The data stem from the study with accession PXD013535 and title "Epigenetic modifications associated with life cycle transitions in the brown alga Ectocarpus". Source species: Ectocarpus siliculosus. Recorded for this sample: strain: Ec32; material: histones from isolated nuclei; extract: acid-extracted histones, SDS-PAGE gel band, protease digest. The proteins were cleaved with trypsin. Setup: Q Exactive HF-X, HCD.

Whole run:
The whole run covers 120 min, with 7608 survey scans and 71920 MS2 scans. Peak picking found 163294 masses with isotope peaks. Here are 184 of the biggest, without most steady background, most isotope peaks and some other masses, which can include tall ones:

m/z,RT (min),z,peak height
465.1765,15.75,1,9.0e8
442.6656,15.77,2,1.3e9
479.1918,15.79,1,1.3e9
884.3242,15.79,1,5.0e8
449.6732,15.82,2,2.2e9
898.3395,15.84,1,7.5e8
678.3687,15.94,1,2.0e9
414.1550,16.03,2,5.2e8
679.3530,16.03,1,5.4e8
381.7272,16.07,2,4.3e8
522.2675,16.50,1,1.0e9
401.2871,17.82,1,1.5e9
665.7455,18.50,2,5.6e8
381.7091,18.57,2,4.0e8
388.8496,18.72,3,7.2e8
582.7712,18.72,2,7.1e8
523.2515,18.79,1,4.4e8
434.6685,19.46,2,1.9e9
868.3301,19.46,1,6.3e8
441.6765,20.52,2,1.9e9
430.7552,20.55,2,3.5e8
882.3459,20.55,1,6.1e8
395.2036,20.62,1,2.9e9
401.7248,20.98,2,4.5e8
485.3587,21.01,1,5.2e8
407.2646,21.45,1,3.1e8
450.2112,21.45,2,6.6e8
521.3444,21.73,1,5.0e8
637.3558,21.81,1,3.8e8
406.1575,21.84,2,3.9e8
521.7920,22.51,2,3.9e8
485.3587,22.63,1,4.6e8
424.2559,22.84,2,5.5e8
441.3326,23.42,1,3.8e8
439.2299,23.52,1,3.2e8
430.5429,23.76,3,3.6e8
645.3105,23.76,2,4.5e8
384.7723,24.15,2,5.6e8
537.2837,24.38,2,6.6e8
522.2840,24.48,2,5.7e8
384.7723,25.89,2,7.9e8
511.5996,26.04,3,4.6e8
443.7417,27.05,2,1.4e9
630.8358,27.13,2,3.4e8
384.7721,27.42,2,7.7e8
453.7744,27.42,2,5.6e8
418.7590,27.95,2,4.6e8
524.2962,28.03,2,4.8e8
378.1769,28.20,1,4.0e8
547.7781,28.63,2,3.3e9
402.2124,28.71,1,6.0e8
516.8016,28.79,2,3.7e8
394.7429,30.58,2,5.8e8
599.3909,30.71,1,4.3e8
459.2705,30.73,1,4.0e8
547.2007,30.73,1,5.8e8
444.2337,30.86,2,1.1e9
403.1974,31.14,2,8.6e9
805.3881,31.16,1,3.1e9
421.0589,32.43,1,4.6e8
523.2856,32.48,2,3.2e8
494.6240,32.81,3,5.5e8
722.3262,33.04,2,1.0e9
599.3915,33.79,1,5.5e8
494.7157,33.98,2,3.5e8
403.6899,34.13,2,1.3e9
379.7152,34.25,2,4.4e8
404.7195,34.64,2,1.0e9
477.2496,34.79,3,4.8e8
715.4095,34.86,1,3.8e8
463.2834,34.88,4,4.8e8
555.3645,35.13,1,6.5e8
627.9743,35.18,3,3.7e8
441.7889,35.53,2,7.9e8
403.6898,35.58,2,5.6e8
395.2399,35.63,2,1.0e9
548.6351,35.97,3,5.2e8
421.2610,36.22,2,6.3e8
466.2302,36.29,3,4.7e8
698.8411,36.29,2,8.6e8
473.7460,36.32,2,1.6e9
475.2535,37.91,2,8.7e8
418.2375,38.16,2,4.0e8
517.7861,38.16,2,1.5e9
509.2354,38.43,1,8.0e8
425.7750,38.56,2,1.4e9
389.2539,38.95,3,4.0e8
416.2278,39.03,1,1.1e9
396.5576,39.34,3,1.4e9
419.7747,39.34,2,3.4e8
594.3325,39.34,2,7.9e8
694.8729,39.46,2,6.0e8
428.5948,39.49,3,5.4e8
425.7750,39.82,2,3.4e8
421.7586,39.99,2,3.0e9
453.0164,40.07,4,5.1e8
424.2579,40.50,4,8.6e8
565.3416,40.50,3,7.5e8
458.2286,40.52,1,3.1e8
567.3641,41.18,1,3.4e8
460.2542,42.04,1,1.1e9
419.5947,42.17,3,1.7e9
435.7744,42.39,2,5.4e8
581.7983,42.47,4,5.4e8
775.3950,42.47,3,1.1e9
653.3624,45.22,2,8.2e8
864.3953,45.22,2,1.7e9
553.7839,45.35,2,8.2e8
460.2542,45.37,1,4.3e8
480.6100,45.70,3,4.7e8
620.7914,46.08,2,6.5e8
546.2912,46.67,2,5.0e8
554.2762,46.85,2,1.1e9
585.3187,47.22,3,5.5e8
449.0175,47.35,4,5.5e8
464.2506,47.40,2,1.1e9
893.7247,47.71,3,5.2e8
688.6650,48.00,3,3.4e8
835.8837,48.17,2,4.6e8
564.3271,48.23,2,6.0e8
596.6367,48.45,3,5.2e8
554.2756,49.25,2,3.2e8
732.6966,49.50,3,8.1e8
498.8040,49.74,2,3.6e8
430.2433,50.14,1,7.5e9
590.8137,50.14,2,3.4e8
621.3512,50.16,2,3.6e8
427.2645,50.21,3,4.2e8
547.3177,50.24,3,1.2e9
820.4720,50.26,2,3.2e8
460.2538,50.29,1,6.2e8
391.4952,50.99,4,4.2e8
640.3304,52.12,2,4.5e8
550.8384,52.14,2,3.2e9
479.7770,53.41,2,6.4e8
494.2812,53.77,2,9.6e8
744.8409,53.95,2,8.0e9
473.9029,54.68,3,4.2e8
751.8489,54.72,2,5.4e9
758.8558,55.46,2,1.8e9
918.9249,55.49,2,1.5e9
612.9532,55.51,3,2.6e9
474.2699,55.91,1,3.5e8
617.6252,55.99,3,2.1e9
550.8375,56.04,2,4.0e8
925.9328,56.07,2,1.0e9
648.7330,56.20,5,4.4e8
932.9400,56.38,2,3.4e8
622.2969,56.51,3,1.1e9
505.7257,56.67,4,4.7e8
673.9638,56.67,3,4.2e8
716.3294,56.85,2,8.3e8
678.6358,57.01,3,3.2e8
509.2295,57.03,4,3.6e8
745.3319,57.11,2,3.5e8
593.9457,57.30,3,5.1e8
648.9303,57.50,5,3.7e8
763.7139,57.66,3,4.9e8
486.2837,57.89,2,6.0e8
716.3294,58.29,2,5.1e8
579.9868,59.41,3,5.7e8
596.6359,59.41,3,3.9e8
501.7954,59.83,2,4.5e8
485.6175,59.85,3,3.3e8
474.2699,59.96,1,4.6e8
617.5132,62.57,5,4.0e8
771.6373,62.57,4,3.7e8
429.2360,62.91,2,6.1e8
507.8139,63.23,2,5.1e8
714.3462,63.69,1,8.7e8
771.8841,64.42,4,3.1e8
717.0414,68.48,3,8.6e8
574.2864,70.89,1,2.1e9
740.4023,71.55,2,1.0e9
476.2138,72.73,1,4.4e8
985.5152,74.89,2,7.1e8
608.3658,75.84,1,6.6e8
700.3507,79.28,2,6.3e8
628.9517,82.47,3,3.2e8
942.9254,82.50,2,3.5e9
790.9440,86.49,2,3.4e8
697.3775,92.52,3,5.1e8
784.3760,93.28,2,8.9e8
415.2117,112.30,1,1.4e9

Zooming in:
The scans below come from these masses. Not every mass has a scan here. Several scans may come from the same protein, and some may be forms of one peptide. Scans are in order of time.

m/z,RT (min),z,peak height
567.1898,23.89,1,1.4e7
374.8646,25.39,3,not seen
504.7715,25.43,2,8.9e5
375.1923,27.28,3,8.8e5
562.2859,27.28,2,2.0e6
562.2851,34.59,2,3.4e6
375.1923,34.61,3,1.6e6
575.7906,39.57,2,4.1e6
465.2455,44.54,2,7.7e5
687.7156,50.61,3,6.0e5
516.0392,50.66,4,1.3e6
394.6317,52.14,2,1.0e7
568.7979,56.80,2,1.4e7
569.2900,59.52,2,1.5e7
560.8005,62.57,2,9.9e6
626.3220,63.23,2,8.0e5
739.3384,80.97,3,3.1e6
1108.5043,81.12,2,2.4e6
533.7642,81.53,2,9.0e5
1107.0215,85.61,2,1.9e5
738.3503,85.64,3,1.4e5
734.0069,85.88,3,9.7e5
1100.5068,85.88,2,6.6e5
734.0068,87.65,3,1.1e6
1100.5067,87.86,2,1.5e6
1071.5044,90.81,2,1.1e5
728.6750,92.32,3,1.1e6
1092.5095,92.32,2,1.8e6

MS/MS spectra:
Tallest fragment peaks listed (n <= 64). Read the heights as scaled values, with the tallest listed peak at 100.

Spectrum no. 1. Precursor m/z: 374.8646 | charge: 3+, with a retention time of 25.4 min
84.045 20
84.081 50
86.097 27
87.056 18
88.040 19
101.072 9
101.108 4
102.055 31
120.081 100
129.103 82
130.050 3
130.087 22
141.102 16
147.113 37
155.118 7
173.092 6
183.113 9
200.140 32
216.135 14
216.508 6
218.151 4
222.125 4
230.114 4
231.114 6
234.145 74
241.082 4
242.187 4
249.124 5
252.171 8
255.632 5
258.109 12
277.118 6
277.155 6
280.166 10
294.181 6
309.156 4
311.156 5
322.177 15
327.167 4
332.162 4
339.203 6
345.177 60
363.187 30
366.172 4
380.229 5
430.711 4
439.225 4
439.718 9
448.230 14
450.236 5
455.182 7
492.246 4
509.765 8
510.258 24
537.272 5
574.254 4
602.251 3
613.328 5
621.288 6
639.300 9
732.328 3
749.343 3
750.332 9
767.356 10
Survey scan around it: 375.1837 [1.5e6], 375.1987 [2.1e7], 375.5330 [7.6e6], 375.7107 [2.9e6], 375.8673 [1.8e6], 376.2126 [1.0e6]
Best candidate: NLKQEFESK
Confidence: 99%
Not ruled out: none in contention
From: Ferredoxin component (Esi_0059_0038, D8LQ48)
Peak annotations: immonium E-H2O at 84.045, immonium K-NH3 at 84.081, immonium L/I at 86.097, a1 at 87.056, immonium Q at 101.072, immonium K at 101.108, immonium E at 102.055, immonium F at 120.081, y1-H2O at 129.103, y1-NH3 at 130.087, y1 at 147.113, y3-H2O^2+ at 173.092, a2 at 200.140, y2-H2O at 216.135, int(QE-CO) at 230.114, y2 at 234.145, int(LK) at 242.187, int(EF-CO) at 249.124, y4^2+ at 255.632, int(QE) at 258.109, int(EF) at 277.118, b3-NH3 at 339.203, y3-H2O at 345.177, y3 at 363.187, y7-H2O^2+ at 439.225, y7-NH3^2+ at 439.718, y7^2+ at 448.230, y4-H2O at 492.246, y4 at 510.258, b5 at 613.328, y5-H2O at 621.288, y5 at 639.300, y6-H2O at 749.343, y6-NH3 at 750.332, y6 at 767.356

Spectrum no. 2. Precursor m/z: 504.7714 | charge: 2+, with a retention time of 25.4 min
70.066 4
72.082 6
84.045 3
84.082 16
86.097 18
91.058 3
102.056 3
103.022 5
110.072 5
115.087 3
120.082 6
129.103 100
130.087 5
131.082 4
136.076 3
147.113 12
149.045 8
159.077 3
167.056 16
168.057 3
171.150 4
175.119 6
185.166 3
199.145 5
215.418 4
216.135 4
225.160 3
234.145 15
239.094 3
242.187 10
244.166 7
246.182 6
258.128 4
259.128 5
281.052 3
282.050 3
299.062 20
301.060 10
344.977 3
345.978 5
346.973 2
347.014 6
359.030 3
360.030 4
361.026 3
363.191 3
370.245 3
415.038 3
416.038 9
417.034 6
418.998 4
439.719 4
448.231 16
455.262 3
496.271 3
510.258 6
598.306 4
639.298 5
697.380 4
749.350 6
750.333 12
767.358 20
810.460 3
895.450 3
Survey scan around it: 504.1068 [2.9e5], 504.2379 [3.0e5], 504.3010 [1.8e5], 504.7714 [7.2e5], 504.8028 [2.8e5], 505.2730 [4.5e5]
Relative to scan 1, the neutral mass is about 114.04 Da lighter. Recurring here: that scan's y1, y2, y3, y4, y5, y6 and y7^2+.
Best candidate: LKQEFESK
Confidence: 99%
Not ruled out: none in contention
From: Ferredoxin component (Esi_0059_0038, D8LQ48)
Peak annotations: immonium E-H2O at 84.045, immonium K-NH3 at 84.082, immonium L/I at 86.097, immonium E at 102.056, immonium F at 120.082, y1-H2O at 129.103, y1-NH3 at 130.087, y1 at 147.113, y2-H2O at 216.135, b2-NH3 at 225.160, y2 at 234.145, b2 at 242.187, y3 at 363.191, b3 at 370.245, y7-NH3^2+ at 439.719, y7^2+ at 448.231, y4 at 510.258, y5 at 639.298, y6-H2O at 749.350, y6-NH3 at 750.333, y6 at 767.358, y7 at 895.450

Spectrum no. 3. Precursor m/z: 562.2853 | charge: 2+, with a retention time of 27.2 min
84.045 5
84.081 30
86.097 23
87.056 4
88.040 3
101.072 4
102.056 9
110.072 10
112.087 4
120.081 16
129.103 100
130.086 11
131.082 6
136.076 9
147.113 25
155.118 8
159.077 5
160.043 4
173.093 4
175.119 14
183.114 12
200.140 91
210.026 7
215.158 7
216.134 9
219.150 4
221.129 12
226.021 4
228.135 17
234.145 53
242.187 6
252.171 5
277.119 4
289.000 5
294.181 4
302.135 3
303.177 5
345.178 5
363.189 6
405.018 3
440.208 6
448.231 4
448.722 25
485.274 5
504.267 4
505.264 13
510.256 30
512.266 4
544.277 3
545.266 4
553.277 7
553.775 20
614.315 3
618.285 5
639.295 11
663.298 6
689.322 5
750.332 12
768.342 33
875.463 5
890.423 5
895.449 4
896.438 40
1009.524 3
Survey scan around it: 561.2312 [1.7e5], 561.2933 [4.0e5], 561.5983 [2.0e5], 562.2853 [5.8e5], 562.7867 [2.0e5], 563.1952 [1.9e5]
Compared with scan 1, the neutral mass is about 0.98 Da heavier. The peaks in common include scan 1's y1, y2, y3, y4 and y5. Shifted by that mass, divided by the ion's charge: that scan's b5 to 614.315, y6 to 768.342, y7^2+ to 448.722.
Best candidate: NLKQ(+0.98)EFESK
Confidence: 99%
Not ruled out: none in contention
From: Ferredoxin component (Esi_0059_0038, D8LQ48)
Peak annotations: immonium E-H2O at 84.045, immonium K-NH3 at 84.081, immonium L/I at 86.097, a1 at 87.056, immonium E at 102.056, immonium F at 120.081, y1-H2O at 129.103, y1-NH3 at 130.086, y1 at 147.113, a2 at 200.140, y2-H2O at 216.134, b2 at 228.135, y2 at 234.145, int(LK) at 242.187, int(EF) at 277.119, y3-H2O at 345.178, y3 at 363.189, y7-NH3^2+ at 440.208, y7^2+ at 448.722, b4 at 485.274, y8^2+ at 505.264, y4 at 510.256, precursor-H2O^2+ at 553.277, precursor-NH3^2+ at 553.775, b5 at 614.315, y5 at 639.295, y6-H2O at 750.332, y6 at 768.342, b7 at 890.423, y7 at 896.438, y8 at 1009.524

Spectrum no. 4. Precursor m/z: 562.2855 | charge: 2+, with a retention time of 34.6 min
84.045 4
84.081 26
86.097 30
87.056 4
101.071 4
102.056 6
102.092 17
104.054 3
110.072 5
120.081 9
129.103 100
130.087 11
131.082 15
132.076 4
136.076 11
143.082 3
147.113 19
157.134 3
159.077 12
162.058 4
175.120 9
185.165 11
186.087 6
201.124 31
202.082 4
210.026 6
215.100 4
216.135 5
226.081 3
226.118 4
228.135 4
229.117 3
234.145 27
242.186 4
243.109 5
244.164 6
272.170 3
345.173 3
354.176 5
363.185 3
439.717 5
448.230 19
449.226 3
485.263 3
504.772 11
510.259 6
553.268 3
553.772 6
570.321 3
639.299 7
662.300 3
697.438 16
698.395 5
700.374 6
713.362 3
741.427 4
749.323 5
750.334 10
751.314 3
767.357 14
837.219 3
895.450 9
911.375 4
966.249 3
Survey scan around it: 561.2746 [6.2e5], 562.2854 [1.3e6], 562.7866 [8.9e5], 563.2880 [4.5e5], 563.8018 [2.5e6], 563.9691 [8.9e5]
Same precursor as scan 3, but 7 min later. A modification may sit on another residue here, which would move the fragments between the two sites. Recurring here: scan 3's y1, y2, y3, y4 and y5.
Best candidate: N(+0.98)LKQEFESK
Confidence: 99%
Not ruled out: none in contention
From: Ferredoxin component (Esi_0059_0038, D8LQ48)
Peak annotations: immonium E-H2O at 84.045, immonium K-NH3 at 84.081, immonium L/I at 86.097, immonium Q at 101.071, immonium E at 102.056, immonium F at 120.081, y1-H2O at 129.103, y1-NH3 at 130.087, y1 at 147.113, a2 at 201.124, y2-H2O at 216.135, b2 at 229.117, y2 at 234.145, y3-H2O at 345.173, y3 at 363.185, y7-NH3^2+ at 439.717, y7^2+ at 448.230, y8^2+ at 504.772, y4 at 510.259, precursor-NH3^2+ at 553.772, y5 at 639.299, y6-NH3 at 750.334, y6 at 767.357, y7 at 895.450

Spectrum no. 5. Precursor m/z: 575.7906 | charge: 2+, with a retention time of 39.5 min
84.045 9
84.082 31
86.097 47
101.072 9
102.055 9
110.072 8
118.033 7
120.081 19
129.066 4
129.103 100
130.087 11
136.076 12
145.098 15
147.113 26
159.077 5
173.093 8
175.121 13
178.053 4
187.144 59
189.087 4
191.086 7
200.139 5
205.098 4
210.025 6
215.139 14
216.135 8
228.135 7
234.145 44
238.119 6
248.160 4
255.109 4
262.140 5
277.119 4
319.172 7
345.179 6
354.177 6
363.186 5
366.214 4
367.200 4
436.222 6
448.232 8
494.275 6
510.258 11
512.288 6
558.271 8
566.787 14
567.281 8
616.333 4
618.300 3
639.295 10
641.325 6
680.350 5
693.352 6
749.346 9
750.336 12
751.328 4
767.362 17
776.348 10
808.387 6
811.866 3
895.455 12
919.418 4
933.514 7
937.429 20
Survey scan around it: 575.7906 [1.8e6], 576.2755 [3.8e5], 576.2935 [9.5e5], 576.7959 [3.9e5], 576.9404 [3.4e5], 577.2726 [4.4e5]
Against scan 1, this peptide measures about 27.99 Da heavier. Shared peaks include scan 1's y1, y2, y3, y4, y5, y6 and y7^2+. Shifted by that mass: that scan's b5 to 641.325.
Best candidate: (+27.99)-NLKQEFESK
Confidence: 90%
Not ruled out: none in contention
From: Ferredoxin component (Esi_0059_0038, D8LQ48)
Peak annotations: immonium E-H2O at 84.045, immonium K-NH3 at 84.082, immonium L/I at 86.097, immonium Q at 101.072, immonium E at 102.055, immonium F at 120.081, y1-H2O at 129.103, y1-NH3 at 130.087, y1 at 147.113, y2-H2O at 216.135, a2 at 228.135, y2 at 234.145, b2-H2O at 238.119, int(EF) at 277.119, y3-H2O at 345.179, y3 at 363.186, b3-H2O at 366.214, b3-NH3 at 367.200, y7^2+ at 448.232, b4-H2O at 494.275, y4 at 510.258, b4 at 512.288, precursor-H2O^2+ at 566.787, precursor-NH3^2+ at 567.281, y5 at 639.295, b5 at 641.325, y6-H2O at 749.346, y6-NH3 at 750.336, y6 at 767.362, y7 at 895.455

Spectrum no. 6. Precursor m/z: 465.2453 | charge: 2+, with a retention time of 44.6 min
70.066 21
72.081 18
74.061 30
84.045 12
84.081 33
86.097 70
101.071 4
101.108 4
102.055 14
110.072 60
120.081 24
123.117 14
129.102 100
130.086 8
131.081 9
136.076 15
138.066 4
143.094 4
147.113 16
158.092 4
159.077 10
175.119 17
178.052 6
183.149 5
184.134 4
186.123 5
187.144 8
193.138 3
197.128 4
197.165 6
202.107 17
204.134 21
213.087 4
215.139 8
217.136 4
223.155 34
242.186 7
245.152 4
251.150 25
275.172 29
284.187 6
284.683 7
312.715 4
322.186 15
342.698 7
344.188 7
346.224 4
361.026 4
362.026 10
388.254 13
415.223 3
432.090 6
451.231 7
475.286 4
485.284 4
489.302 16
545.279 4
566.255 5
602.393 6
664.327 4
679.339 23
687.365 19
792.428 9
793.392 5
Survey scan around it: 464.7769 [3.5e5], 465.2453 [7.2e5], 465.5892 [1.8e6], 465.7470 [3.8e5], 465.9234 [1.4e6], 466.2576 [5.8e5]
Best candidate: HLLDEFR
Confidence: 99%
Not ruled out: none in contention
From: glutamate dehydrogenase (NADP(+)) (GDH2, D7G3Q6)
Peak annotations: immonium E-H2O at 84.045, immonium L/I at 86.097, immonium E at 102.055, immonium H at 110.072, immonium F at 120.081, y1-NH3 at 158.092, y1 at 175.119, a2 at 223.155, b2 at 251.150, y2 at 322.186, b3-H2O at 346.224, y3 at 451.231, y4 at 566.255, y5 at 679.339, y6 at 792.428
Probably mixed in: TGFKETELTLAGK (3+), giving y1 at 147.113, b2 at 159.077, y2 at 204.134, y3 at 275.172, y4 at 388.254, y5 at 489.302, b6 at 664.327

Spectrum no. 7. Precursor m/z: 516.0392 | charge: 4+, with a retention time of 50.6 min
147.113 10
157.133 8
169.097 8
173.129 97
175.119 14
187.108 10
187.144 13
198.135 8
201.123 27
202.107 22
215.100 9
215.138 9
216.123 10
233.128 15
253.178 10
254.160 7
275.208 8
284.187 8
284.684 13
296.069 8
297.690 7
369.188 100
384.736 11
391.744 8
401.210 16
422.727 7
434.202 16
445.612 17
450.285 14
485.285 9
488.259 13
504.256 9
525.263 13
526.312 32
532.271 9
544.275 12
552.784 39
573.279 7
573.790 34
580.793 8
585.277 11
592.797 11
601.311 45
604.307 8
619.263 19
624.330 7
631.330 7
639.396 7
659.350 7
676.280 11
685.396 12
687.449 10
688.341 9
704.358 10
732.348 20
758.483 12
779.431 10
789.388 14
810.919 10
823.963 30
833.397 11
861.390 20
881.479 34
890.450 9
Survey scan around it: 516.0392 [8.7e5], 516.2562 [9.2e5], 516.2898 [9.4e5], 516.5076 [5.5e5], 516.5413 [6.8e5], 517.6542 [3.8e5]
Best candidate: TVVDGGYRPVSTAAAEVLKK
Confidence: 90%
Not ruled out: none in contention
From: glutamate dehydrogenase (NADP(+)) (GDH2, D7G3Q6)
Peak annotations: y1 at 147.113, a2 at 173.129, b2 at 201.123, y2 at 275.208, y7 at 758.483, y16^2+ at 823.963, y17^2+ at 881.479

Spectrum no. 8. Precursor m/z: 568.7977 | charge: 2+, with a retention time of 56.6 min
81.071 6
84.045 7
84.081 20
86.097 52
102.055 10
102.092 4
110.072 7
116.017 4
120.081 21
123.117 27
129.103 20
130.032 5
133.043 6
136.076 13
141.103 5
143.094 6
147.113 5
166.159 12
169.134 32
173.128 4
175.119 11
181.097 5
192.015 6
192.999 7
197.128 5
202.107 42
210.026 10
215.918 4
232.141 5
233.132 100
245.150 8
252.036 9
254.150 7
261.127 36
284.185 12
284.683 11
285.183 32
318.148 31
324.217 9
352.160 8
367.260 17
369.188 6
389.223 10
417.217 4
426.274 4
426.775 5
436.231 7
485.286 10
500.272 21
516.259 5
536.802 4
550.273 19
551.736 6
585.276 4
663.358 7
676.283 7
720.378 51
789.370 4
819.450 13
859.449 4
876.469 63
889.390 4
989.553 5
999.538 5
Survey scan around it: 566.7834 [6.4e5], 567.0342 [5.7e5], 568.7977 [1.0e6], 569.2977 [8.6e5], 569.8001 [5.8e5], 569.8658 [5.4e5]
Best candidate: M(+15.99)IGVGINGFGR
Confidence: 99%
Not ruled out: none in contention
From: Glyceraldehyde 3-phosphate dehydrogenase alternative name: imm downregulated 12 (GAP, D7FMT2)
Peak annotations: immonium L/I at 86.097, immonium F at 120.081, y1 at 175.119, b2-CH4SO at 197.128, y2 at 232.141, a2 at 233.132, b3-CH4SO at 254.150, b2 at 261.127, b3 at 318.148, a4 at 389.223, b4 at 417.217, y4 at 436.231, precursor-CH4SO^2+ at 536.802, y5 at 550.273, y6 at 663.358, y7 at 720.378, y8 at 819.450, y9-NH3 at 859.449, y9 at 876.469, y10 at 989.553

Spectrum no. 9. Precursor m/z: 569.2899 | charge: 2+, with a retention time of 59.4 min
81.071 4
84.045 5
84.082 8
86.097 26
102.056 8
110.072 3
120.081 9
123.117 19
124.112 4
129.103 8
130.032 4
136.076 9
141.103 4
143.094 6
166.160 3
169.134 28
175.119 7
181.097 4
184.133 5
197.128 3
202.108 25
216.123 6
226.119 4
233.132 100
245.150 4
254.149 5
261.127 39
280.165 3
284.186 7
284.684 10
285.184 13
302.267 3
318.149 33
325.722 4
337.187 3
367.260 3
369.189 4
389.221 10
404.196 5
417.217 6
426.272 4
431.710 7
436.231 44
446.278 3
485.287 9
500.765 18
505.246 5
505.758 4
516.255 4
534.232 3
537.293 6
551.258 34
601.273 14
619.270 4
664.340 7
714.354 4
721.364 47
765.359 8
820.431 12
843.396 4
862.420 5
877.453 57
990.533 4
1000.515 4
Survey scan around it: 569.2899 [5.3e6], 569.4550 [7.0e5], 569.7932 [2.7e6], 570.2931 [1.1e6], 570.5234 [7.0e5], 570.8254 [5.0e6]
Compared with scan 8, the neutral mass is about 0.98 Da heavier. The peaks in common include scan 8's b2, b3, b4, y1 and y4. Shifted by that mass: scan 8's y5 to 551.258, y6 to 664.340, y7 to 721.364, y8 to 820.431, y9 to 877.453.
Best candidate: M(+15.99)IGVGIN(+0.98)GFGR
Confidence: 99%
Not ruled out: none in contention
From: Glyceraldehyde 3-phosphate dehydrogenase alternative name: imm downregulated 12 (GAP, D7FMT2)
Peak annotations: immonium L/I at 86.097, immonium F at 120.081, y1 at 175.119, b2-CH4SO at 197.128, a2 at 233.132, b3-CH4SO at 254.149, b2 at 261.127, b3 at 318.149, a4 at 389.221, b4 at 417.217, y4 at 436.231, y5-NH3 at 534.232, precursor-CH4SO^2+ at 537.293, y5 at 551.258, y6 at 664.340, y7 at 721.364, y8 at 820.431, y9 at 877.453, y10 at 990.533

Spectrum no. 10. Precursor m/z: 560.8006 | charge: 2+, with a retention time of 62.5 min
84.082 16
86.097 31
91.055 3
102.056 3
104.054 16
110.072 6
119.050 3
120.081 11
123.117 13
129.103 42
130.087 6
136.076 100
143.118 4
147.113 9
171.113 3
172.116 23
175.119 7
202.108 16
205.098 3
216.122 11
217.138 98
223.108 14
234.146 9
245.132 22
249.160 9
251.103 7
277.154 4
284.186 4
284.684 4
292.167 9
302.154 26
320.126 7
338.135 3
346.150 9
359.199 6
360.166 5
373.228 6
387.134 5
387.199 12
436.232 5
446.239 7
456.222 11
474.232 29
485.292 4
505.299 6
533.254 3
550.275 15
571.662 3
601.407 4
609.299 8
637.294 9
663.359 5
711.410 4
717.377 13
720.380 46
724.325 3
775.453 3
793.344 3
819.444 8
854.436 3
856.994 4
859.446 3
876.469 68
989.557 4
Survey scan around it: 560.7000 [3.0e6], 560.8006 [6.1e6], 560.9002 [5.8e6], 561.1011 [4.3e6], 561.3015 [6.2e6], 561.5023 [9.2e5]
Against scan 8, this peptide measures about 15.99 Da lighter. Shared peaks include scan 8's y1, y4, y5, y6, y7, y8, y9 and y10. Shifted by that mass: scan 8's b2 to 245.132, b3 to 302.154.
Best candidate: MIGVGINGFGR
Confidence: 99%
Not ruled out: none in contention
From: Glyceraldehyde 3-phosphate dehydrogenase alternative name: imm downregulated 12 (GAP, D7FMT2)
Peak annotations: immonium L/I at 86.097, immonium M at 104.054, immonium F at 120.081, int(IG-CO) at 143.118, int(IG) at 171.113, y1 at 175.119, int(GF) at 205.098, a2 at 217.138, b2 at 245.132, b3 at 302.154, y4 at 436.232, y5 at 550.275, y6 at 663.359, y7 at 720.380, y8 at 819.444, y9-NH3 at 859.446, y9 at 876.469, y10 at 989.557
Probably mixed in: RTESYSSYIYKVLKQVHPDTGISK (5+), giving y1 at 147.113, y2 at 234.146, b3 at 387.199, b4 at 474.232, y5 at 505.299, b5 at 637.294, y7 at 717.377, b6 at 724.325, y8 at 854.436

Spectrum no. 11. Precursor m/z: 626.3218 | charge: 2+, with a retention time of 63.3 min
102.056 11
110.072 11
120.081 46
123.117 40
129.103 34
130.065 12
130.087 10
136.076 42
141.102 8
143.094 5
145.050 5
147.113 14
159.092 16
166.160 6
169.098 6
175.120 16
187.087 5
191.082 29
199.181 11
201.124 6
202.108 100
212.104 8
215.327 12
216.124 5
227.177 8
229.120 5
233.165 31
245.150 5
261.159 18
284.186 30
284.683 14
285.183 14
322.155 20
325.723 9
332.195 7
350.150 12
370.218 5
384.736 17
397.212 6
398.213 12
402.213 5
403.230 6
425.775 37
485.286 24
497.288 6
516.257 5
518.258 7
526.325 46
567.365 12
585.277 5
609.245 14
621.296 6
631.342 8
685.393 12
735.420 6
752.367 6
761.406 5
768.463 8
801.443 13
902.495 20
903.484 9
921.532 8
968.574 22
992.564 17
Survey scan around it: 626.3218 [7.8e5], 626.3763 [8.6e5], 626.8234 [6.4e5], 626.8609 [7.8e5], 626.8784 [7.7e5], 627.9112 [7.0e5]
Best candidate: YWTGLLDAQGK
Confidence: 70%
Not ruled out: YWTGILDAQGK 25%
I/L variants: identical fragment masses.
From: Ferredoxin component (Esi_0059_0038, D8LQ48)
Peak annotations (first sequence): y1-H2O at 129.103, y1-NH3 at 130.087, immonium Y at 136.076, y1 at 147.113, immonium W at 159.092, a2 at 322.155, y3 at 332.195, b2 at 350.150, y4 at 403.230, y5 at 518.258, y6 at 631.342, y8 at 801.443, y9 at 902.495

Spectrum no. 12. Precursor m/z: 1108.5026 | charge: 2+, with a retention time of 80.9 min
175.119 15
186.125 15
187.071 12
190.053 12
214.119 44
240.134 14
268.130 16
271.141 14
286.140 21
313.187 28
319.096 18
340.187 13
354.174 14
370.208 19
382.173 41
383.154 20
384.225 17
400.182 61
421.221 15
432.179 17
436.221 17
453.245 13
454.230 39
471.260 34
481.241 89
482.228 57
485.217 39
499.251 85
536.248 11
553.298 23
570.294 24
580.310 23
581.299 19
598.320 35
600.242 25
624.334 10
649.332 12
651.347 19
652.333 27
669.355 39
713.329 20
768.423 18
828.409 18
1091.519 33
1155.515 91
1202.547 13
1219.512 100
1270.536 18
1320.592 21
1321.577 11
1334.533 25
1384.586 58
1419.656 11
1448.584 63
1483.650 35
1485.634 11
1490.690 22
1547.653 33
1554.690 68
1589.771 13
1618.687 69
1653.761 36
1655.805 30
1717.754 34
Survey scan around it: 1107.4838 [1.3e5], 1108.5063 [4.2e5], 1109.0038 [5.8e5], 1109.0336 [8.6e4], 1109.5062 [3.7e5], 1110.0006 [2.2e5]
Best candidate: EGVNVVAVNDPFM(+15.99)DIDYM(+15.99)R
Confidence: 99%
Not ruled out: none in contention
From: Glyceraldehyde 3-phosphate dehydrogenase alternative name: imm downregulated 12 (GAP, D7FMT2)
Peak annotations: y1 at 175.119, int(VN-CO) at 186.125, b2 at 187.071, int(VN) at 214.119, b3-H2O at 268.130, int(GVN) at 271.141, b3 at 286.140, int(VNV) at 313.187, int(GVNV) at 370.208, b4-H2O at 382.173, b4-NH3 at 383.154, int(NVVA) at 384.225, b4 at 400.182, y3-CH4SO at 421.221, a5 at 471.260, b5-H2O at 481.241, b5-NH3 at 482.228, y3 at 485.217, b5 at 499.251, y4-CH4SO at 536.248, b6-H2O at 580.310, b6-NH3 at 581.299, b6 at 598.320, y4 at 600.242, y5-CH4SO at 649.332, b7-H2O at 651.347, b7-NH3 at 652.333, b7 at 669.355, y5 at 713.329, b8 at 768.423, y9-CH4SO at 1155.515, y9 at 1219.512, y10-CH4SO at 1270.536, y10 at 1334.533, y11-CH4SO at 1384.586, y11 at 1448.584, y12-CH4SO at 1483.650, y12 at 1547.653, y13-CH4SO at 1554.690, y13 at 1618.687, y14-CH4SO at 1653.761, y14 at 1717.754

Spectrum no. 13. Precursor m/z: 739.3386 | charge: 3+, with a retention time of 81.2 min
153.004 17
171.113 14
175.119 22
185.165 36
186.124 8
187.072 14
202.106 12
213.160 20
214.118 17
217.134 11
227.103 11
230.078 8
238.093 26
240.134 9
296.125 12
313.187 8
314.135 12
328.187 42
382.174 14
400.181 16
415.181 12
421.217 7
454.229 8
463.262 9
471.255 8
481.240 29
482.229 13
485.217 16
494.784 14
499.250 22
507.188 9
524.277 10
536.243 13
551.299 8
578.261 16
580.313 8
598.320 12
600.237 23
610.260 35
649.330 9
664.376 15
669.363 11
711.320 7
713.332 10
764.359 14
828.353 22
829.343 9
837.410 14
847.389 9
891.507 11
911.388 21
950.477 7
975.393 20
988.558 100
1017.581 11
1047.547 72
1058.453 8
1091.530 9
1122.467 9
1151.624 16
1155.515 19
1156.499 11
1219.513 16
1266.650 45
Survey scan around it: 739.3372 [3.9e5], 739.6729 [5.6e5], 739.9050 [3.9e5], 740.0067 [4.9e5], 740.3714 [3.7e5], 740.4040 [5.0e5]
The same neutral mass as scan 12, at another charge and at about the same time. The peaks in common include that scan's b5, b6, b7, y1, y3, y4, y5 and y9.
Best candidate: EGVNVVAVNDPFM(+15.99)DIDYM(+15.99)R
Confidence: 99%
Not ruled out: none in contention
From: Glyceraldehyde 3-phosphate dehydrogenase alternative name: imm downregulated 12 (GAP, D7FMT2)
Peak annotations: y1 at 175.119, b2 at 187.072, int(VNV) at 313.187, b4-H2O at 382.174, b4 at 400.181, y3-CH4SO at 421.217, a5 at 471.255, b5-H2O at 481.240, b5-NH3 at 482.229, y3 at 485.217, b5 at 499.250, int(DPFM(+15.99)) at 507.188, y4-CH4SO at 536.243, y9-CH4SO^2+ at 578.261, b6-H2O at 580.313, b6 at 598.320, y4 at 600.237, y9^2+ at 610.260, y5-CH4SO at 649.330, b7 at 669.363, y5 at 713.332, y6-CH4SO at 764.359, y6 at 828.353, y7-CH4SO at 911.388, y7 at 975.393, y8 at 1122.467, y9-CH4SO at 1155.515, y9 at 1219.513
Probably mixed in: LVDYPNILNYVR (2+), giving b2 at 213.160, b3 at 328.187, y5 at 664.376, y7 at 891.507, y8 at 988.558, y9 at 1151.624, y10 at 1266.650

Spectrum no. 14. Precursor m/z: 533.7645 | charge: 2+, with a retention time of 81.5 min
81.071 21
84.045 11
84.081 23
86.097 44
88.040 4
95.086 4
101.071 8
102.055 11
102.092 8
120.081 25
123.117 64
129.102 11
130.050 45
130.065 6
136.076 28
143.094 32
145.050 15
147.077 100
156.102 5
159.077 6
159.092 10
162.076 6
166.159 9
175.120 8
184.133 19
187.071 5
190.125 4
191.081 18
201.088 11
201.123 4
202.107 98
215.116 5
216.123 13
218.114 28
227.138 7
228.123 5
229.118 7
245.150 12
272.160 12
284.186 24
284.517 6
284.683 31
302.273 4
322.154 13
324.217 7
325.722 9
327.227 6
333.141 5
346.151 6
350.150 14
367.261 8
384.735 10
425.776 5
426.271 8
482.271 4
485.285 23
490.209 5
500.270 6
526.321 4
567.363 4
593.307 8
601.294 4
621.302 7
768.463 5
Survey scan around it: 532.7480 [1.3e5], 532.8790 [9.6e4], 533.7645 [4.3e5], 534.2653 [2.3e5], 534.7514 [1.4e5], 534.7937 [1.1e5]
Best candidate: YWTGLLDAQ
Confidence: 95%
Not ruled out: none in contention
From: Ferredoxin component (Esi_0059_0038, D8LQ48)
Peak annotations: immonium Q-NH3 at 84.045, immonium L/I at 86.097, immonium D at 88.040, immonium Q at 101.071, y1-NH3 at 130.050, immonium Y at 136.076, y1 at 147.077, immonium W at 159.092, y2-NH3 at 201.088, y2 at 218.114, int(TGL) at 272.160, a2 at 322.154, y3 at 333.141, b2 at 350.150, b4-H2O at 490.209, a5 at 593.307, b5 at 621.302

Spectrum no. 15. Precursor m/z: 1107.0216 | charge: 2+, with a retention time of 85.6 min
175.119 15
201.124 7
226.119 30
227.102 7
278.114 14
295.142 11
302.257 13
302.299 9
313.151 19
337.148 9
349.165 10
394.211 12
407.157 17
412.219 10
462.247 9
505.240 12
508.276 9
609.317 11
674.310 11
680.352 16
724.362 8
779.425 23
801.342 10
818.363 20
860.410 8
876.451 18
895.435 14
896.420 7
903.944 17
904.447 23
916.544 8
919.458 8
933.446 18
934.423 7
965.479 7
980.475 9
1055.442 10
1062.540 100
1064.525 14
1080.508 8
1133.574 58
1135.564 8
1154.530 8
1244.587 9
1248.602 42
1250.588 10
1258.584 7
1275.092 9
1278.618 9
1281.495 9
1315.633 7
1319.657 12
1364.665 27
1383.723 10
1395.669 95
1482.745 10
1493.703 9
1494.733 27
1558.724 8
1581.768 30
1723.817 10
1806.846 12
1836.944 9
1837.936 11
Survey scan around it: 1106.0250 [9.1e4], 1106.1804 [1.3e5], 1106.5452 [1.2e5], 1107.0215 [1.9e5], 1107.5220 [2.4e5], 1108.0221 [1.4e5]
Best candidate: YNEPQSVFDAPADVAFLC(+57.02)R(+14.02)
Confidence: 99%
Not ruled out: none in contention
From: glutamate dehydrogenase (NADP(+)) (GDH2, D7G3Q6)
Peak annotations: int(PQ) at 226.119, int(EP) at 227.102, b2 at 278.114, int(PQS-H2O) at 295.142, int(PQS) at 313.151, y2 at 349.165, b3 at 407.157, int(PQSV) at 412.219, y3 at 462.247, y4 at 609.317, int(PQSVFD) at 674.310, y5 at 680.352, y6 at 779.425, b7-NH3 at 801.342, b7 at 818.363, y16-NH3^2+ at 895.435, y16^2+ at 903.944, y16^2+ 13C at 904.447, y8 at 965.479, y9 at 1062.540, y10 at 1133.574, y11 at 1248.602, y12 at 1395.669, y13 at 1494.733, y14 at 1581.768

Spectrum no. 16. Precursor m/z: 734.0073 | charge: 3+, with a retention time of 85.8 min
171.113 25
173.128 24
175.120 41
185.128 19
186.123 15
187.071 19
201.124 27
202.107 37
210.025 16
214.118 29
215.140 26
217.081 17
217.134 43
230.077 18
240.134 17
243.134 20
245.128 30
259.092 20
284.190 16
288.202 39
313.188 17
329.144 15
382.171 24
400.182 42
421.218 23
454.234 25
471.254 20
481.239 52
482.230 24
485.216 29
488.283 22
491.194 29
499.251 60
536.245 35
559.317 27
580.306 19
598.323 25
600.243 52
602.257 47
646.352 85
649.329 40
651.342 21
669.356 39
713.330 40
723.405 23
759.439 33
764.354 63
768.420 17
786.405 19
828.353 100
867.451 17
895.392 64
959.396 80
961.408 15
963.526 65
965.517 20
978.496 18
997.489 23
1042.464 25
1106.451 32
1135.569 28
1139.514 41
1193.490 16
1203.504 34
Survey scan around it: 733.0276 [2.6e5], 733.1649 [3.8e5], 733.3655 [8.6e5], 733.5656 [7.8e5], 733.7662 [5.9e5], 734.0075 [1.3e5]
Compared with scan 12, the neutral mass is about 15.99 Da lighter. The peaks in common include that scan's b5, b6, b7, b8, y1, y3, y4 and y5. Moved by the same mass: that scan's y9 to 1203.504.
Best candidate: EGVNVVAVNDPFMDIDYM(+15.99)R
Confidence: 99%
Not ruled out: none in contention
From: Glyceraldehyde 3-phosphate dehydrogenase alternative name: imm downregulated 12 (GAP, D7FMT2)
Peak annotations: int(VA) at 171.113, y1 at 175.120, int(VN-CO) at 186.123, b2 at 187.071, int(VN) at 214.118, int(PF-CO) at 217.134, int(ND) at 230.077, int(PF) at 245.128, int(VNV) at 313.188, int(VND) at 329.144, b4-H2O at 382.171, b4 at 400.182, y3-CH4SO at 421.218, a5 at 471.254, b5-H2O at 481.239, b5-NH3 at 482.230, y3 at 485.216, int(DPFM) at 491.194, b5 at 499.251, y4-CH4SO at 536.245, b6-H2O at 580.306, b6 at 598.323, y4 at 600.243, y9^2+ at 602.257, y5-CH4SO at 649.329, b7-H2O at 651.342, b7 at 669.356, y5 at 713.330, y6-CH4SO at 764.354, b8 at 768.420, y6 at 828.353, y7-CH4SO at 895.392, y7 at 959.396, b10 at 997.489, y8-CH4SO at 1042.464, y8 at 1106.451, y9-CH4SO at 1139.514, y9 at 1203.504

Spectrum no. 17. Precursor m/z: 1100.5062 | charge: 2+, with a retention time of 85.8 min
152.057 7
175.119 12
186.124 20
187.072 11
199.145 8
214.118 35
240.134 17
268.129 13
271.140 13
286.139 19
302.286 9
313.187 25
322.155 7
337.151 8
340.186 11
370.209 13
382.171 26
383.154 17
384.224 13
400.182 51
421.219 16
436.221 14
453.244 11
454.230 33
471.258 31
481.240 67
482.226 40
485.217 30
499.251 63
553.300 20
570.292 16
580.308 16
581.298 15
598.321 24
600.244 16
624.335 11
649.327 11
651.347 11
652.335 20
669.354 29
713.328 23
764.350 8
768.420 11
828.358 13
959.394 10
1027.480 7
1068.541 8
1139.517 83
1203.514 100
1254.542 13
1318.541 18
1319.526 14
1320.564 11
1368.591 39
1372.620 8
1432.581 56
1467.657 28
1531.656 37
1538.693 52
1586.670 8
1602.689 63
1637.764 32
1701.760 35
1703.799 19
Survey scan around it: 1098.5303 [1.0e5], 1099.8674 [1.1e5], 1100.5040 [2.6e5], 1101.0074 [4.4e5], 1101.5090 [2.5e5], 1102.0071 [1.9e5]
The same neutral mass as scan 16, at another charge and at about the same time. Recurring here: that scan's b8, y1, y3, y4, y5, y6, y7 and y9.
Best candidate: EGVNVVAVNDPFMDIDYM(+15.99)R
Confidence: 99%
Not ruled out: none in contention
From: Glyceraldehyde 3-phosphate dehydrogenase alternative name: imm downregulated 12 (GAP, D7FMT2)
Peak annotations: y1 at 175.119, int(VN-CO) at 186.124, b2 at 187.072, int(VV) at 199.145, int(VN) at 214.118, b3-H2O at 268.129, int(GVN) at 271.140, b3 at 286.139, int(VNV) at 313.187, y2 at 322.155, int(GVNV) at 370.209, b4-H2O at 382.171, b4-NH3 at 383.154, int(NVVA) at 384.224, b4 at 400.182, y3-CH4SO at 421.219, a5 at 471.258, b5-H2O at 481.240, b5-NH3 at 482.226, y3 at 485.217, b5 at 499.251, b6-H2O at 580.308, b6-NH3 at 581.298, b6 at 598.321, y4 at 600.244, y5-CH4SO at 649.327, b7-H2O at 651.347, b7-NH3 at 652.335, b7 at 669.354, y5 at 713.328, b8 at 768.420, y6 at 828.358, y7 at 959.394, y18-NH3^2+ at 1027.480, y9-CH4SO at 1139.517, y9 at 1203.514, y10-CH4SO at 1254.542, y10 at 1318.541, y11-CH4SO at 1368.591, y11 at 1432.581, y12-CH4SO at 1467.657, y12 at 1531.656, y13-CH4SO at 1538.693, y13 at 1602.689, y14-CH4SO at 1637.764, y14 at 1701.760

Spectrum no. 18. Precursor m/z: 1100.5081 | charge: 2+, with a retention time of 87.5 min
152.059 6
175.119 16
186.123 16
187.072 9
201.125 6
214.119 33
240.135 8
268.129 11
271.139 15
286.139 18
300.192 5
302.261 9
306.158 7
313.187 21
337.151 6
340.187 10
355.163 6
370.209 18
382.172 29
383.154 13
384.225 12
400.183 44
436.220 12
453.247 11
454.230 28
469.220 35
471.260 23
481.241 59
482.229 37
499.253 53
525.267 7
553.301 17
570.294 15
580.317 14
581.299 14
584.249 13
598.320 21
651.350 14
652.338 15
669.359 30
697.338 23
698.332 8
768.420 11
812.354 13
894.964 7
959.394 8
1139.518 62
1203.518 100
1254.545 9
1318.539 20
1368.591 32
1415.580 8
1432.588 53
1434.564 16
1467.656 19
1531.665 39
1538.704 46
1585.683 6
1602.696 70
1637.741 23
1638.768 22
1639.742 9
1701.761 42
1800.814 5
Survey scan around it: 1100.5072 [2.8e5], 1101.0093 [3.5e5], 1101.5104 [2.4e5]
Same neutral mass as scan 16, in a different charge state, but 2 min later. A modification may sit on another residue here, which would move the fragments between the two sites. Recurring here: that scan's b4, b5, b6, b7, b8, y1, y7 and y9.
Best candidate: EGVNVVAVNDPFM(+15.99)DIDYMR
Confidence: 99%
Not ruled out: none in contention
From: Glyceraldehyde 3-phosphate dehydrogenase alternative name: imm downregulated 12 (GAP, D7FMT2)
Peak annotations: y1 at 175.119, int(VN-CO) at 186.123, b2 at 187.072, int(VN) at 214.119, b3-H2O at 268.129, int(GVN) at 271.139, b3 at 286.139, y2 at 306.158, int(VNV) at 313.187, int(GVNV) at 370.209, b4-H2O at 382.172, b4-NH3 at 383.154, int(NVVA) at 384.225, b4 at 400.183, y3 at 469.220, b5-H2O at 481.241, b5-NH3 at 482.229, b5 at 499.253, b6-H2O at 580.317, b6-NH3 at 581.299, y4 at 584.249, b6 at 598.320, b7-H2O at 651.350, b7-NH3 at 652.338, b7 at 669.359, y5 at 697.338, b8 at 768.420, y6 at 812.354, y7 at 959.394, y9-CH4SO at 1139.518, y9 at 1203.518, y10-CH4SO at 1254.545, y10 at 1318.539, y11-CH4SO at 1368.591, y11-NH3 at 1415.580, y11 at 1432.588, y12-CH4SO at 1467.656, y12 at 1531.665, y13-NH3 at 1585.683, y13 at 1602.696, y14 at 1701.761, y15 at 1800.814

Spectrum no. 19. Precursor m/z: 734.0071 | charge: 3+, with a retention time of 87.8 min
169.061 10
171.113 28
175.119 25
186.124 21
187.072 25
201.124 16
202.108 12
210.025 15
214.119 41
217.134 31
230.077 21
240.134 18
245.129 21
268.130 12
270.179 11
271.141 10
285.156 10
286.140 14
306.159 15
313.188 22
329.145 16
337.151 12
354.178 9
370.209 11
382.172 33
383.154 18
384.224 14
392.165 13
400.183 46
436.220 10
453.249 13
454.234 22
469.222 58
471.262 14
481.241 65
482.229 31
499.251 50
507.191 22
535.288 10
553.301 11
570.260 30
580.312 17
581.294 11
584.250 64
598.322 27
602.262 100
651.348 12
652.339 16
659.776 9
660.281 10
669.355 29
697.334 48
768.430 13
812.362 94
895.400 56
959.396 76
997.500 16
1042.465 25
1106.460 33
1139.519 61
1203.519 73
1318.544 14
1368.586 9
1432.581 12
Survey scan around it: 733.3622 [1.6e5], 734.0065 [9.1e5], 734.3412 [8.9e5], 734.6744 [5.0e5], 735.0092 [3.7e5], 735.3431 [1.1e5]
Same precursor as scan 16, but 2 min later. A modification may sit on another residue here, which would move the fragments between the two sites. Recurring here: scan 16's b7, b8, b10, y1, y7, y8, y9 and y9^2+.
Best candidate: EGVNVVAVNDPFM(+15.99)DIDYMR
Confidence: 99%
Not ruled out: none in contention
From: Glyceraldehyde 3-phosphate dehydrogenase alternative name: imm downregulated 12 (GAP, D7FMT2)
Peak annotations: b2-H2O at 169.061, int(VA) at 171.113, y1 at 175.119, int(VN-CO) at 186.124, b2 at 187.072, int(VN) at 214.119, int(PF-CO) at 217.134, int(ND) at 230.077, int(PF) at 245.129, b3-H2O at 268.130, int(VVA) at 270.179, int(GVN) at 271.141, int(AVN) at 285.156, b3 at 286.140, y2 at 306.159, int(VNV) at 313.188, int(VND) at 329.145, int(GVNV) at 370.209, b4-H2O at 382.172, b4-NH3 at 383.154, int(NVVA) at 384.224, int(PFM(+15.99)) at 392.165, b4 at 400.183, y3 at 469.222, b5-H2O at 481.241, b5-NH3 at 482.229, b5 at 499.251, int(DPFM(+15.99)) at 507.191, y9-CH4SO^2+ at 570.260, b6-H2O at 580.312, b6-NH3 at 581.294, y4 at 584.250, b6 at 598.322, y9^2+ at 602.262, b7-H2O at 651.348, y10^2+ at 659.776, y10^2+ 13C at 660.281, b7 at 669.355, y5 at 697.334, b8 at 768.430, y6 at 812.362, y7-CH4SO at 895.400, y7 at 959.396, b10 at 997.500, y8-CH4SO at 1042.465, y8 at 1106.460, y9-CH4SO at 1139.519, y9 at 1203.519, y10 at 1318.544, y11-CH4SO at 1368.586, y11 at 1432.581

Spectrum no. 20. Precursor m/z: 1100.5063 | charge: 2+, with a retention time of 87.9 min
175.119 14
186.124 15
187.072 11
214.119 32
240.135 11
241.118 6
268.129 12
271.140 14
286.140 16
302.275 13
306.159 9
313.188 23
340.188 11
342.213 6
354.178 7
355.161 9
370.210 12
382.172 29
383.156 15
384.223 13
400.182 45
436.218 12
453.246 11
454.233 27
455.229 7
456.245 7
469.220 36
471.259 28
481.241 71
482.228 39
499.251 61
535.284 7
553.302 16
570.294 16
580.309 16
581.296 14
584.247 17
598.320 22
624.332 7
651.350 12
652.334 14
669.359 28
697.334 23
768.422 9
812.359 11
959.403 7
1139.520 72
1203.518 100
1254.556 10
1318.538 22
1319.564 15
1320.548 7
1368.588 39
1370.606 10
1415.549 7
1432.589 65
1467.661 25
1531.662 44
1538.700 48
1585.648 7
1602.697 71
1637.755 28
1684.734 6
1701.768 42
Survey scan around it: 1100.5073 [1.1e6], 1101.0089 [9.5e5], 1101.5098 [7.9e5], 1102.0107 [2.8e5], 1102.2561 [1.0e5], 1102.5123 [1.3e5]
Same precursor as scan 17, but 2 min later. A modification may sit on another residue here, which would move the fragments between the two sites. The peaks in common include that scan's y1, y7, y9, y10, y11, y12, y13 and y14.
Best candidate: EGVNVVAVNDPFM(+15.99)DIDYMR
Confidence: 99%
Not ruled out: none in contention
From: Glyceraldehyde 3-phosphate dehydrogenase alternative name: imm downregulated 12 (GAP, D7FMT2)
Peak annotations: y1 at 175.119, int(VN-CO) at 186.124, b2 at 187.072, int(VN) at 214.119, b3-H2O at 268.129, int(GVN) at 271.140, b3 at 286.140, y2 at 306.159, int(VNV) at 313.188, int(GVNV) at 370.210, b4-H2O at 382.172, b4-NH3 at 383.156, int(NVVA) at 384.223, b4 at 400.182, y3 at 469.220, a5 at 471.259, b5-H2O at 481.241, b5-NH3 at 482.228, b5 at 499.251, b6-H2O at 580.309, b6-NH3 at 581.296, y4 at 584.247, b6 at 598.320, b7-H2O at 651.350, b7-NH3 at 652.334, b7 at 669.359, y5 at 697.334, b8 at 768.422, y6 at 812.359, y7 at 959.403, y9-CH4SO at 1139.520, y9 at 1203.518, y10 at 1318.538, y11-CH4SO at 1368.588, y11-NH3 at 1415.549, y11 at 1432.589, y12-CH4SO at 1467.661, y12 at 1531.662, y13-CH4SO at 1538.700, y13-NH3 at 1585.648, y13 at 1602.697, y14-CH4SO at 1637.755, y14-NH3 at 1684.734, y14 at 1701.768

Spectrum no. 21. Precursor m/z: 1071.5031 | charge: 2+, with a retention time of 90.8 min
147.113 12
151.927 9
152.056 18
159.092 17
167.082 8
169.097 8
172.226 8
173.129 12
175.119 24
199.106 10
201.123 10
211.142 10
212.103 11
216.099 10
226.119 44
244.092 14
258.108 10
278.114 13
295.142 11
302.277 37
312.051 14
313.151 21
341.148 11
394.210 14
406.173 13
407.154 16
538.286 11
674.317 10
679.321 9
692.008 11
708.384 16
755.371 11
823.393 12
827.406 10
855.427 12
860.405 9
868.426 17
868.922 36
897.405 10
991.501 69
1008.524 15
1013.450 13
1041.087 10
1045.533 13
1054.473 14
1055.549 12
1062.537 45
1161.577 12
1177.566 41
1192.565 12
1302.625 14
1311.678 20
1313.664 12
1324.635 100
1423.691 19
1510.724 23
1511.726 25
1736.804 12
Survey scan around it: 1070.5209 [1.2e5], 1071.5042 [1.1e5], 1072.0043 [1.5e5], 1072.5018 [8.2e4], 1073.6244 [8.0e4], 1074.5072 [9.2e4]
Against scan 15, this peptide measures about 71.04 Da lighter. The peaks in common include scan 15's b2 and b3. Moved by the same mass: scan 15's y4 to 538.286, y6 to 708.384, y9 to 991.501, y10 to 1062.537, y11 to 1177.566.
Best candidate: YNEPQSVFDAPADVAFLCR
Confidence: 99%
Not ruled out: none in contention
From: glutamate dehydrogenase (NADP(+)) (GDH2, D7G3Q6)
Peak annotations: y1 at 175.119, b2 at 278.114, int(PQS-H2O) at 295.142, int(PQS) at 313.151, int(NEP) at 341.148, b3 at 407.154, y4 at 538.286, int(PQSVFD) at 674.317, y6 at 708.384, y16^2+ at 868.426, y16^2+ 13C at 868.922, y9 at 991.501, y10 at 1062.537, y11 at 1177.566, y12 at 1324.635, y13 at 1423.691, y14 at 1510.724, y14 13C at 1511.726

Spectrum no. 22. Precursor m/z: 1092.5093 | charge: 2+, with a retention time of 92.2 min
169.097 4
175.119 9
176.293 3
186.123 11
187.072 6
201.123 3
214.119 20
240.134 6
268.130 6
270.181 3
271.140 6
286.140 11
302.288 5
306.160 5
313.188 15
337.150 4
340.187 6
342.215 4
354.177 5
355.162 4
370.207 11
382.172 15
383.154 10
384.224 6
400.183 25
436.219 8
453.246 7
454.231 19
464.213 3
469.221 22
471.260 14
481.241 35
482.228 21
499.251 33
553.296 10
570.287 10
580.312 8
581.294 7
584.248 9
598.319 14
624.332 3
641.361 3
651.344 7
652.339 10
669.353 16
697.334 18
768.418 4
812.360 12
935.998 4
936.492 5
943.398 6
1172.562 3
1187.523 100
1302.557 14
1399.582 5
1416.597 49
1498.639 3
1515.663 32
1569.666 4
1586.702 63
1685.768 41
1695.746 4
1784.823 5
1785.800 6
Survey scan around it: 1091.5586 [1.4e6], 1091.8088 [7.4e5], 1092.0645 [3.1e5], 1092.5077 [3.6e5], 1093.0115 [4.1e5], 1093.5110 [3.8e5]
Relative to scan 17, the neutral mass is about 15.99 Da lighter. Recurring here: that scan's b2, b3, b4, b5, b6, b7, b8 and y1. Shifted by that mass: scan 17's y2 to 306.160, y3 to 469.221, y4 to 584.248, y5 to 697.334, y6 to 812.360.
Best candidate: EGVNVVAVNDPFMDIDYMR
Confidence: 99%
Not ruled out: none in contention
From: Glyceraldehyde 3-phosphate dehydrogenase alternative name: imm downregulated 12 (GAP, D7FMT2)
Peak annotations: y1 at 175.119, int(VN-CO) at 186.123, b2 at 187.072, int(VN) at 214.119, b3-H2O at 268.130, int(VVA) at 270.181, int(GVN) at 271.140, b3 at 286.140, y2 at 306.160, int(VNV) at 313.188, int(GVNV) at 370.207, b4-H2O at 382.172, b4-NH3 at 383.154, int(NVVA) at 384.224, b4 at 400.183, y3 at 469.221, a5 at 471.260, b5-H2O at 481.241, b5-NH3 at 482.228, b5 at 499.251, b6-H2O at 580.312, b6-NH3 at 581.294, y4 at 584.248, b6 at 598.319, a7 at 641.361, b7-H2O at 651.344, b7 at 669.353, y5 at 697.334, b8 at 768.418, y6 at 812.360, y7 at 943.398, y9 at 1187.523, y10 at 1302.557, y11-NH3 at 1399.582, y11 at 1416.597, y12-NH3 at 1498.639, y12 at 1515.663, y13-NH3 at 1569.666, y13 at 1586.702, y14 at 1685.768, y15 at 1784.823

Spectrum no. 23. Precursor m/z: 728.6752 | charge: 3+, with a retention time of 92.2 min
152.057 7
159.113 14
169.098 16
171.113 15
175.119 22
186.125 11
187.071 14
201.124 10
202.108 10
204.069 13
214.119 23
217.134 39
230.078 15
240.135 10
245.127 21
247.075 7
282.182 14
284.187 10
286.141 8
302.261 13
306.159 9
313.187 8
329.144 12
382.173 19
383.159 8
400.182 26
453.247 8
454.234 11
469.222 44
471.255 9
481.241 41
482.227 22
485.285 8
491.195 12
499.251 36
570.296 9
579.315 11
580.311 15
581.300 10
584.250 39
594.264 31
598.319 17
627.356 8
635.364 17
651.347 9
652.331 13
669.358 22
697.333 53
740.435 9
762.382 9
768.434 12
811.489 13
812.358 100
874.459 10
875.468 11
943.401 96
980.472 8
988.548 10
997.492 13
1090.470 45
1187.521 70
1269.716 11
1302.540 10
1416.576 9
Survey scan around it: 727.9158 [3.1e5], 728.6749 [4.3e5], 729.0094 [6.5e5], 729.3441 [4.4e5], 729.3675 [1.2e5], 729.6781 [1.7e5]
The same neutral mass as scan 22, at another charge and at about the same time. Recurring here: that scan's y2, y3, y4, y5, y6, y7, y9 and y10.
Best candidate: EGVNVVAVNDPFMDIDYMR
Confidence: 99%
Not ruled out: none in contention
From: Glyceraldehyde 3-phosphate dehydrogenase alternative name: imm downregulated 12 (GAP, D7FMT2)
Peak annotations: int(VA) at 171.113, y1 at 175.119, int(VN-CO) at 186.125, b2 at 187.071, int(VN) at 214.119, int(PF-CO) at 217.134, int(ND) at 230.078, int(PF) at 245.127, int(MD) at 247.075, b3 at 286.141, y2 at 306.159, int(VNV) at 313.187, int(VND) at 329.144, b4-H2O at 382.173, b4-NH3 at 383.159, b4 at 400.182, y3 at 469.222, a5 at 471.255, b5-H2O at 481.241, b5-NH3 at 482.227, int(DPFM) at 491.195, b5 at 499.251, b6-H2O at 580.311, y4 at 584.250, y9^2+ at 594.264, b6 at 598.319, b7-H2O at 651.347, b7-NH3 at 652.331, b7 at 669.358, y5 at 697.333, y6 at 812.358, y7 at 943.401, b10-NH3 at 980.472, b10 at 997.492, y8 at 1090.470, y9 at 1187.521, y10 at 1302.540

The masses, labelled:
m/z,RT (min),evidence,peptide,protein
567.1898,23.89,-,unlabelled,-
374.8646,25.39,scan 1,NLKQEFESK,Ferredoxin component (D8LQ48)
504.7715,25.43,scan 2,LKQEFESK,Ferredoxin component (D8LQ48)
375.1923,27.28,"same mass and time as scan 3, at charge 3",NLKQ(+0.98)EFESK,Ferredoxin component (D8LQ48)
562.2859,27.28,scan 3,NLKQ(+0.98)EFESK,Ferredoxin component (D8LQ48)
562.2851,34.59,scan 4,N(+0.98)LKQEFESK,Ferredoxin component (D8LQ48)
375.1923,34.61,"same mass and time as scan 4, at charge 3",N(+0.98)LKQEFESK,Ferredoxin component (D8LQ48)
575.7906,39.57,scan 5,(+27.99)-NLKQEFESK,Ferredoxin component (D8LQ48)
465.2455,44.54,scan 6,HLLDEFR,GDH2
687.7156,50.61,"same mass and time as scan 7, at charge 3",TVVDGGYRPVSTAAAEVLKK,GDH2
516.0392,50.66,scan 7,TVVDGGYRPVSTAAAEVLKK,GDH2
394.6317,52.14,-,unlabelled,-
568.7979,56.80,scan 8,M(+15.99)IGVGINGFGR,GAP
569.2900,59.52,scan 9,M(+15.99)IGVGIN(+0.98)GFGR,GAP
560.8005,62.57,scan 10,MIGVGINGFGR,GAP
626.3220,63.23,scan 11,YWTGLLDAQGK (I or L uncertain),Ferredoxin component (D8LQ48)
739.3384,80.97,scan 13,EGVNVVAVNDPFM(+15.99)DIDYM(+15.99)R,GAP
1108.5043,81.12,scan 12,EGVNVVAVNDPFM(+15.99)DIDYM(+15.99)R,GAP
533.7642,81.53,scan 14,YWTGLLDAQ,Ferredoxin component (D8LQ48)
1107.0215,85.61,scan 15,YNEPQSVFDAPADVAFLC(+57.02)R(+14.02),GDH2
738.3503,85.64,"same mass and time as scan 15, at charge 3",YNEPQSVFDAPADVAFLC(+57.02)R(+14.02),GDH2
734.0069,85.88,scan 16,EGVNVVAVNDPFMDIDYM(+15.99)R,GAP
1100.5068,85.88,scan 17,EGVNVVAVNDPFMDIDYM(+15.99)R,GAP
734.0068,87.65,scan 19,EGVNVVAVNDPFM(+15.99)DIDYMR,GAP
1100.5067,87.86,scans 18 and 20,EGVNVVAVNDPFM(+15.99)DIDYMR,GAP
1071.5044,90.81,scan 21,YNEPQSVFDAPADVAFLCR,GDH2
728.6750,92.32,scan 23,EGVNVVAVNDPFMDIDYMR,GAP
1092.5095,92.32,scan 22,EGVNVVAVNDPFMDIDYMR,GAP

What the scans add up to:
- Scans 1, 2, 3, 4, 5, 11 and 14: 4 peptides of Ferredoxin component (Esi_0059_0038, D8LQ48). These scans cover residues 169-188 of its 194 residues.
- Scans 6, 7, 15 and 21: 3 peptides of glutamate dehydrogenase (NADP(+)) (GDH2, D7G3Q6). These scans cover residues 59-65, 393-411 and 431-450 of its 534 residues.
- Scans 8, 9, 10, 12, 13, 16, 17, 18, 19, 20, 22 and 23: 2 peptides of Glyceraldehyde 3-phosphate dehydrogenase alternative name: imm downregulated 12 (GAP, D7FMT2). These scans cover residues 1-11 and 24-42 of its 314 residues.